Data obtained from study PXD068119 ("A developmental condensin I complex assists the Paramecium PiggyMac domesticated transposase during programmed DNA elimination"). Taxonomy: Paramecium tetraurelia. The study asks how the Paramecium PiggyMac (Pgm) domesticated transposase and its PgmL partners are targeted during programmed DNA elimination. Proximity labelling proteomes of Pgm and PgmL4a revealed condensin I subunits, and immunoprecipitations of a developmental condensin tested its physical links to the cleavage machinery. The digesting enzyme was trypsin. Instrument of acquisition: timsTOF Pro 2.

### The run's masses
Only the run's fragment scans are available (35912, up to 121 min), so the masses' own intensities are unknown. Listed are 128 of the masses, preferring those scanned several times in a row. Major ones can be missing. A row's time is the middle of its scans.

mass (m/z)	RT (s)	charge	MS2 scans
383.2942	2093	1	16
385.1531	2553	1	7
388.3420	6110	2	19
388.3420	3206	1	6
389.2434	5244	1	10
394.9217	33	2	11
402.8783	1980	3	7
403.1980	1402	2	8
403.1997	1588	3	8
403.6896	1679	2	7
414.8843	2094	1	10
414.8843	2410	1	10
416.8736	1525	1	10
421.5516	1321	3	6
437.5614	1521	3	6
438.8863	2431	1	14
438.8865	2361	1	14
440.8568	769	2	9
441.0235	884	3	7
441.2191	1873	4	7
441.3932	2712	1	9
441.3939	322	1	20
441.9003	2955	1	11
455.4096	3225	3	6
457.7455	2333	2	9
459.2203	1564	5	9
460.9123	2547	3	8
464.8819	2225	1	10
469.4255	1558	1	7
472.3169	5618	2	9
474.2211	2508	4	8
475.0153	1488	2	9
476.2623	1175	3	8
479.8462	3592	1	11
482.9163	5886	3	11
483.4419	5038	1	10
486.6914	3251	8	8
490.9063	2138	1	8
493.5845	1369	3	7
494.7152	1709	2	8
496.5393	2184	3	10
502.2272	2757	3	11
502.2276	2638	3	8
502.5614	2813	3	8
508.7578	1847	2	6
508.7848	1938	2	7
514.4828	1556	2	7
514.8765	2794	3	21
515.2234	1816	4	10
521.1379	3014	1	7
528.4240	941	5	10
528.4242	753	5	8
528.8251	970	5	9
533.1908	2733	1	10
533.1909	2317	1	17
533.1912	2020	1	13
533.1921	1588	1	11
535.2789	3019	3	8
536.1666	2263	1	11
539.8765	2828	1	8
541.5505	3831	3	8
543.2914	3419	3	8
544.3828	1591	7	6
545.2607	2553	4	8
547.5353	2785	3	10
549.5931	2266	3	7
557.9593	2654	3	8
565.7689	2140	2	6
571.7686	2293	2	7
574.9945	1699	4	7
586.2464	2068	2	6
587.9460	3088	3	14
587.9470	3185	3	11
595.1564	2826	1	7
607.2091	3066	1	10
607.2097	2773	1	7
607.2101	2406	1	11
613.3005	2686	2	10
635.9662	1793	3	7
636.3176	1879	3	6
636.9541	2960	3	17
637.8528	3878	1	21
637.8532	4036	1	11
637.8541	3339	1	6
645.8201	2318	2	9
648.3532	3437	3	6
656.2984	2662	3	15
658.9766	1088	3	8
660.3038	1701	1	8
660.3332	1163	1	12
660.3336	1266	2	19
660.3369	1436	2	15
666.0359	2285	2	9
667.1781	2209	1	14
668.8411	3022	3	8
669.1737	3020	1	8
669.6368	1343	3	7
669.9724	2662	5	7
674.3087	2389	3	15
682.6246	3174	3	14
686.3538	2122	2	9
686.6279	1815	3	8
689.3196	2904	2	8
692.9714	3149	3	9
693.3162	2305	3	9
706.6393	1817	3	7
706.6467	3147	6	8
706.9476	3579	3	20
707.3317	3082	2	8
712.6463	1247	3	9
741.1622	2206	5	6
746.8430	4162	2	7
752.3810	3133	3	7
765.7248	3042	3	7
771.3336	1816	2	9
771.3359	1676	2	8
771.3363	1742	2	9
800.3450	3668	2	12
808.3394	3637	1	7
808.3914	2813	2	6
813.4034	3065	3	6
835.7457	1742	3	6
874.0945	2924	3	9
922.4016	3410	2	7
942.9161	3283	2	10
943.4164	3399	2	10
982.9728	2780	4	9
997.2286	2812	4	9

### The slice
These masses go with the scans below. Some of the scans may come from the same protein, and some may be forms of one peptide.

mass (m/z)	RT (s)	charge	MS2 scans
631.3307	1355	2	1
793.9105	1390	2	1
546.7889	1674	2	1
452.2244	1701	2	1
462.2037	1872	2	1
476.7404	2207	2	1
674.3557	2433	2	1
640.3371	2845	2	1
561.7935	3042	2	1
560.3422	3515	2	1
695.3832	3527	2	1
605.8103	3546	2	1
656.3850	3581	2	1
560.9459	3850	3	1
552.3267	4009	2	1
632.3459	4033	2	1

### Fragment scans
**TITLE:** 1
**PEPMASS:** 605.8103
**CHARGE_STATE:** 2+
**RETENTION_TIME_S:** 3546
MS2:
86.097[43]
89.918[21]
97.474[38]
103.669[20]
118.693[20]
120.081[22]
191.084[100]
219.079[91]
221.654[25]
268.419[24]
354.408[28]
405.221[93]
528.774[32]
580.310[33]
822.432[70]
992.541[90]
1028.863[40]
Putative peptide: M[Oxidation]AGLEILEYR
ID confidence: probable, 90%
Assigned peaks:
580.310  y4
822.432  y6
992.541  y8
219.079  b2
191.084  a2
86.097  L/I immonium

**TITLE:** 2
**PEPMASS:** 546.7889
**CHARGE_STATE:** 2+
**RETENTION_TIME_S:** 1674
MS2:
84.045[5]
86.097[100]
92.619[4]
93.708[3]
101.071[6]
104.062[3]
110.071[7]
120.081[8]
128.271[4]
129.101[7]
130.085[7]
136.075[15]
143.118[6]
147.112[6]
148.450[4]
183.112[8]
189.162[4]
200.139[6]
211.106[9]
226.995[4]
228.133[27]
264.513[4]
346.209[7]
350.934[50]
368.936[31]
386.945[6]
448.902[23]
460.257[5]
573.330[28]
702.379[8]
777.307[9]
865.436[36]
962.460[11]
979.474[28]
Putative peptide: no peptide assigned

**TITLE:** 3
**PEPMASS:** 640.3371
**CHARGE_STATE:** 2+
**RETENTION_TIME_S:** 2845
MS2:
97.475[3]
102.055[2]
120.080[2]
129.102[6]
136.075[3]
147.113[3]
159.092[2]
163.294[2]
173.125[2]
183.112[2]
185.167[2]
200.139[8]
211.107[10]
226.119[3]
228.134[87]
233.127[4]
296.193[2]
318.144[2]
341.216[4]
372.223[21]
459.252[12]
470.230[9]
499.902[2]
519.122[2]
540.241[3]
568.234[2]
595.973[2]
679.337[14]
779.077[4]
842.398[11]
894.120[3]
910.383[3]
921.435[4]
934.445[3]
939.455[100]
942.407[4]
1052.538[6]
Putative peptide: INIPYGYSPQK
ID confidence: secure, 99%
Assigned peaks:
147.113  y1
372.223  y3
459.252  y4
679.337  y6
842.398  y7
939.455  y8
470.230  y8++
1052.538  y9
228.134  b2
341.216  b3
129.102  y1-H2O
921.435  y8-H2O
211.107  b2-NH3
200.139  a2
226.119  int PQ
318.144  int PYG
568.234  int PYGYS
136.075  Y immonium

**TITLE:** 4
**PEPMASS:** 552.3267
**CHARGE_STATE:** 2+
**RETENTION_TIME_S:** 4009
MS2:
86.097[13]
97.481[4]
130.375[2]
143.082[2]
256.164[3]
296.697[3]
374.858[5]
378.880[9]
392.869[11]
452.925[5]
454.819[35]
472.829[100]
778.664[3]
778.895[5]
Putative peptide: AALLDNVLFK
ID confidence: uncertain, 60%
Assigned peaks:
143.082  b2
256.164  b3
86.097  L/I immonium

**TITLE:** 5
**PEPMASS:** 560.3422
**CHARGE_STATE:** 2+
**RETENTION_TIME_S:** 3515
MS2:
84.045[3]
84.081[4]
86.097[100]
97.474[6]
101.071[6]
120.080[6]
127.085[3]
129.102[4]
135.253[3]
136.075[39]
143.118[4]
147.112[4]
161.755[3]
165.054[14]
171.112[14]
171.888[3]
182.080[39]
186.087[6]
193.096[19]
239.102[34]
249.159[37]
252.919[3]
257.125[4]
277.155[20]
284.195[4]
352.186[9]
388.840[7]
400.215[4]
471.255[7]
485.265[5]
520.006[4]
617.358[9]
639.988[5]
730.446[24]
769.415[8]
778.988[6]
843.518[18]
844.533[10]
Putative peptide: LYLINSGLVK
ID confidence: probable, 90%
Assigned peaks:
147.112  y1
730.446  y7
843.518  y8
277.155  b2
617.358  b5
129.102  y1-H2O
249.159  a2
143.118  int GL-CO
171.112  int GL
84.081  K-NH3 immonium
86.097  L/I immonium
136.075  Y immonium

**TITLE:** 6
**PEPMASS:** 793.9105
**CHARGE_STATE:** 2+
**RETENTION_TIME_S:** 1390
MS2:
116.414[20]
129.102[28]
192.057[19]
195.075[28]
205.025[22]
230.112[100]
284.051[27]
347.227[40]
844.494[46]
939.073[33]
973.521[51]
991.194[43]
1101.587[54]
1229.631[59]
Putative peptide: TQQQQEQQLQSIK
ID confidence: secure, 99%
Assigned peaks:
347.227  y3
844.494  y7
973.521  y8
1101.587  y9
1229.631  y10
230.112  b2
129.102  y1-H2O

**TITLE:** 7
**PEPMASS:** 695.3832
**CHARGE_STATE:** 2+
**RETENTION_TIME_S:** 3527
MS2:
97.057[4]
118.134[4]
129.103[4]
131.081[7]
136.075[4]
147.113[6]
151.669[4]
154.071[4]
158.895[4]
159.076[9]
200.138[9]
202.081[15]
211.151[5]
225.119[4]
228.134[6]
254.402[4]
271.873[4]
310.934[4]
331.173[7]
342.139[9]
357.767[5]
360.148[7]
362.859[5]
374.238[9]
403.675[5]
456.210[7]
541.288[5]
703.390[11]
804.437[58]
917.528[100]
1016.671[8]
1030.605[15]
Putative peptide: SASNILTSELNIK
ID confidence: secure, 99%
Assigned peaks:
147.113  y1
374.238  y3
703.390  y6
804.437  y7
917.528  y8
1030.605  y9
159.076  b2
360.148  b4
129.103  y1-H2O
342.139  b4-H2O
456.210  b5-NH3
131.081  a2
200.138  int NI-CO
202.081  int SN
228.134  int NI

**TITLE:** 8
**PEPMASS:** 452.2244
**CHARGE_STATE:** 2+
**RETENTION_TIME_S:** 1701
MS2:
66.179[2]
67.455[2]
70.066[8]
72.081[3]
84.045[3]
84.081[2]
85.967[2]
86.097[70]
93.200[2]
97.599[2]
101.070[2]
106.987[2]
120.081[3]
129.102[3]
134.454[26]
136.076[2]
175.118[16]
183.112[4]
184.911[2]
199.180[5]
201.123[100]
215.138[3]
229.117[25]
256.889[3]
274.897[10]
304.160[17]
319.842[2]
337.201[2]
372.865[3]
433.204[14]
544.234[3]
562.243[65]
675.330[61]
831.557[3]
Putative peptide: DLIEEER
ID confidence: secure, 98%
Assigned peaks:
175.118  y1
304.160  y2
433.204  y3
562.243  y4
675.330  y5
229.117  b2
544.234  y4-H2O
201.123  a2
84.045  E-H2O immonium
86.097  L/I immonium

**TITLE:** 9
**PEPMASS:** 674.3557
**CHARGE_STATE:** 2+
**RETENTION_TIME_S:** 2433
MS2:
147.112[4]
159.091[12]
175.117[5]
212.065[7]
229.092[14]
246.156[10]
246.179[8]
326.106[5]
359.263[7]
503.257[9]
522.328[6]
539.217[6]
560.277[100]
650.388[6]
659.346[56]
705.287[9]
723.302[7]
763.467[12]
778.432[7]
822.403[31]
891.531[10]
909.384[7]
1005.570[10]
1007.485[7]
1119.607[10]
Putative peptide: NNNNQLQYLVK
ID confidence: secure, 99%
Assigned peaks:
147.112  y1
246.179  y2
359.263  y3
522.328  y4
650.388  y5
763.467  y6
891.531  y7
1005.570  y8
1119.607  y9
229.092  b2
212.065  b2-NH3
326.106  b3-NH3

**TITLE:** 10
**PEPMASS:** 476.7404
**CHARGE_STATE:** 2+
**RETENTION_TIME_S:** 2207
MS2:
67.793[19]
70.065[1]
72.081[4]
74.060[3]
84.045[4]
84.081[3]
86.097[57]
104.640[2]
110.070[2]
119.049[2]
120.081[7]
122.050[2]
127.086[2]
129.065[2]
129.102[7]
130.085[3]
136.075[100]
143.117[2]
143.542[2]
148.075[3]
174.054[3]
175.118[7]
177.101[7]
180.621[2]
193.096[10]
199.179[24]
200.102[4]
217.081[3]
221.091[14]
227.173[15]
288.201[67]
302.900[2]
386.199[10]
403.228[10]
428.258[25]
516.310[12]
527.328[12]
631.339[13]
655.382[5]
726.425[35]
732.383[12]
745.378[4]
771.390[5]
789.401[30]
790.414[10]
Putative peptide: YGTDLDIR
ID confidence: secure, 99%
Assigned peaks:
175.118  y1
288.201  y2
403.228  y3
516.310  y4
631.339  y5
732.383  y6
789.401  y7
221.091  b2
386.199  y3-NH3
771.390  y7-H2O
193.096  a2
217.081  int TD
74.060  T immonium
86.097  L/I immonium
136.075  Y immonium

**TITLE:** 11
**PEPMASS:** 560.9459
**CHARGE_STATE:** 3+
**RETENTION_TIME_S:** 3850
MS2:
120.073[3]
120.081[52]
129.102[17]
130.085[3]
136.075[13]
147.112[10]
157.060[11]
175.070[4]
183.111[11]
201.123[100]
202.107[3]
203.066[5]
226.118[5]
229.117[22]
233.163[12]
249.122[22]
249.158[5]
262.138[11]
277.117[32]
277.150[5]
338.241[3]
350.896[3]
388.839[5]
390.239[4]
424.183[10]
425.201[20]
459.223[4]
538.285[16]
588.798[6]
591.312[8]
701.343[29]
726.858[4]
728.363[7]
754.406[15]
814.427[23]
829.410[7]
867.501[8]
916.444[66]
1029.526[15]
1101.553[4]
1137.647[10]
Putative peptide: DLFEFISTHNTQTK
ID confidence: secure, 99%
Assigned peaks:
147.112  y1
591.312  y5
728.363  y6
829.410  y7
916.444  y8
1029.526  y9
588.798  y10++
726.858  y12++
229.117  b2
129.102  y1-H2O
130.085  y1-NH3
201.123  a2
249.122  int FE-CO
277.117  int FE
424.183  int FEF
120.081  F immonium

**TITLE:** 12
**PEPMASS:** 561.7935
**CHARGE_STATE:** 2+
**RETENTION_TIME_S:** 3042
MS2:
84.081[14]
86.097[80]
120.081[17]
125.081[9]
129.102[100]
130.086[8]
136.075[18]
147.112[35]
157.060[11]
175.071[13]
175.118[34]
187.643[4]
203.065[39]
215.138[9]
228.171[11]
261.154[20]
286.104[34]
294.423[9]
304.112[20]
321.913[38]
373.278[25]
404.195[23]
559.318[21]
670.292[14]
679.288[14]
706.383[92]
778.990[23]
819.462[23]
Putative peptide: SDTLFNALNK
ID confidence: secure, 99%
Assigned peaks:
147.112  y1
261.154  y2
559.318  y5
706.383  y6
819.462  y7
203.065  b2
304.112  b3
129.102  y1-H2O
130.086  y1-NH3
286.104  b3-H2O
175.071  a2
215.138  int TL
84.081  K-NH3 immonium
86.097  L/I immonium
120.081  F immonium

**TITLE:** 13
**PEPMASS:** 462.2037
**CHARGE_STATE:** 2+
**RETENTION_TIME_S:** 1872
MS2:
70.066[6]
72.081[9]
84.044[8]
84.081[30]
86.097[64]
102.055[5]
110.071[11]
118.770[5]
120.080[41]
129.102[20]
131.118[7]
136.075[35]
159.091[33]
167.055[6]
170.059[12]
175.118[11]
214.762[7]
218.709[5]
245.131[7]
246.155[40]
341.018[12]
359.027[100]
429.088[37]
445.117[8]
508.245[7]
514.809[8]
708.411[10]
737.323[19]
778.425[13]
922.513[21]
Putative peptide: WNDFDAR
ID confidence: probable, 95%
Assigned peaks:
175.118  y1
246.155  y2
508.245  y4
737.323  y6
120.080  F immonium
159.091  W immonium

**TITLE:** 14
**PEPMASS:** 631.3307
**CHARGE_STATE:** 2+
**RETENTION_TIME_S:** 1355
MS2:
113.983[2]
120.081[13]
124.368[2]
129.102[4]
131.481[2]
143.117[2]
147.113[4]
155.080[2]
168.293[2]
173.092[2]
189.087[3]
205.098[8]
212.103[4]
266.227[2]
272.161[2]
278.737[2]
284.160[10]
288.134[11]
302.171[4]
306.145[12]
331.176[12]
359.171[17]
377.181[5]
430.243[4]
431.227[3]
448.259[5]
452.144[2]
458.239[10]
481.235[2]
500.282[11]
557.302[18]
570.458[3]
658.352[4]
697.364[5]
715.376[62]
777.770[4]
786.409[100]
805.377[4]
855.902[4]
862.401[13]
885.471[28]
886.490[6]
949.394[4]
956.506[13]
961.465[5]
Putative peptide: FGTAVAGTGPQQK
ID confidence: secure, 99%
Assigned peaks:
147.113  y1
500.282  y4
557.302  y5
658.352  y6
715.376  y7
786.409  y8
885.471  y9
956.506  y10
205.098  b2
306.145  b3
377.181  b4
129.102  y1-H2O
697.364  y7-H2O
288.134  b3-H2O
359.171  b4-H2O
458.239  b5-H2O
155.080  int GP
173.092  int TA
272.161  int TAV
120.081  F immonium

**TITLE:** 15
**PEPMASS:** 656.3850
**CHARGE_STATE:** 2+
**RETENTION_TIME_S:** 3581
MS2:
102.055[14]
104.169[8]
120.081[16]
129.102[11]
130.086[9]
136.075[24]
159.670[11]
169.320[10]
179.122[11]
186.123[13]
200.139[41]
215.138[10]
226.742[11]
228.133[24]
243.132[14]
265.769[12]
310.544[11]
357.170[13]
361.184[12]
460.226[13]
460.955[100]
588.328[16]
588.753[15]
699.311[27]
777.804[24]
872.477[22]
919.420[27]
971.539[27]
Putative peptide: NLIVNGIVLNDK
ID confidence: probable, 90%
Assigned peaks:
588.328  y5
872.477  y8
971.539  y9
228.133  b2
129.102  y1-H2O
130.086  y1-NH3
200.139  a2

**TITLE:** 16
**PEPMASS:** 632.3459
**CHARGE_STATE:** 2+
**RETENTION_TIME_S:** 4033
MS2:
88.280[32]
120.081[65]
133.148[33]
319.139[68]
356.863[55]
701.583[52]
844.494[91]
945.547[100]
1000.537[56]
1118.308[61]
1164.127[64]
Putative peptide: NGFTGPAFIALR
ID confidence: uncertain, 60%
Assigned peaks:
844.494  y8
945.547  y9
319.139  b3
120.081  F immonium

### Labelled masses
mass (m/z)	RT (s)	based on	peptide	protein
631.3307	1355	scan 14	FGTAVAGTGPQQK	Uncharacterized protein (A0CK01)
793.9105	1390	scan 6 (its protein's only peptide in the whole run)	TQQQQEQQLQSIK	HSF-type DNA-binding domain-containing protein (A0C210) (rests on one peptide)
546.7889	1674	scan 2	unassigned	-
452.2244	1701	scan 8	DLIEEER	Uncharacterized protein (A0CK01)
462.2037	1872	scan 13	WNDFDAR	KdB1
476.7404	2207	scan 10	YGTDLDIR	KdB1
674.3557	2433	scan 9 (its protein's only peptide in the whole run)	NNNNQLQYLVK	Chromo domain-containing protein (A0CJZ1) (rests on one peptide)
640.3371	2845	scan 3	INIPYGYSPQK	DUF4378 domain-containing protein (A0E2T4)
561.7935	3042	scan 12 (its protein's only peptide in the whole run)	SDTLFNALNK	Uncharacterized mitochondrial protein ORF11 (P15612) (rests on one peptide)
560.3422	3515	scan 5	LYLINSGLVK	isoleucine--tRNA ligase (A0D2Y8)
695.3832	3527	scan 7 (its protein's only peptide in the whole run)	SASNILTSELNIK	Uncharacterized protein (A0CVX4) (rests on one peptide)
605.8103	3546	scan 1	M[Oxidation]AGLEILEYR	aspartate transaminase (A0CXN8)
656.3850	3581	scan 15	NLIVNGIVLNDK	isoleucine--tRNA ligase (A0D2Y8)
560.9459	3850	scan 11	DLFEFISTHNTQTK	FPL domain-containing protein (A0EIR0)
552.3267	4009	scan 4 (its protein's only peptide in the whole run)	AALLDNVLFK (uncertain)	Uncharacterized protein (A0CF58), if the peptide is right (rests on one peptide)
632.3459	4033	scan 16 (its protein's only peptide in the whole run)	NGFTGPAFIALR (uncertain)	Transmembrane protein (A0CQ71), if the peptide is right (rests on one peptide)

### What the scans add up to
- Scans 5 and 15: 2 peptides of isoleucine--tRNA ligase (GSPATT00012890001, A0D2Y8). These scans cover residues 591-602 and 631-640 of its 1162 residues.
- Scans 8 and 14: 2 peptides of Uncharacterized protein (GSPATT00000830001, A0CK01). These scans cover residues 45-57 and 69-75 of its 91 residues.
- Scans 10 and 13: 2 peptides of Chromosome undetermined scaffold_32, whole genome shotgun sequence (KdB1, Q3SD84). These scans cover residues 82-89 and 241-247 of its 313 residues.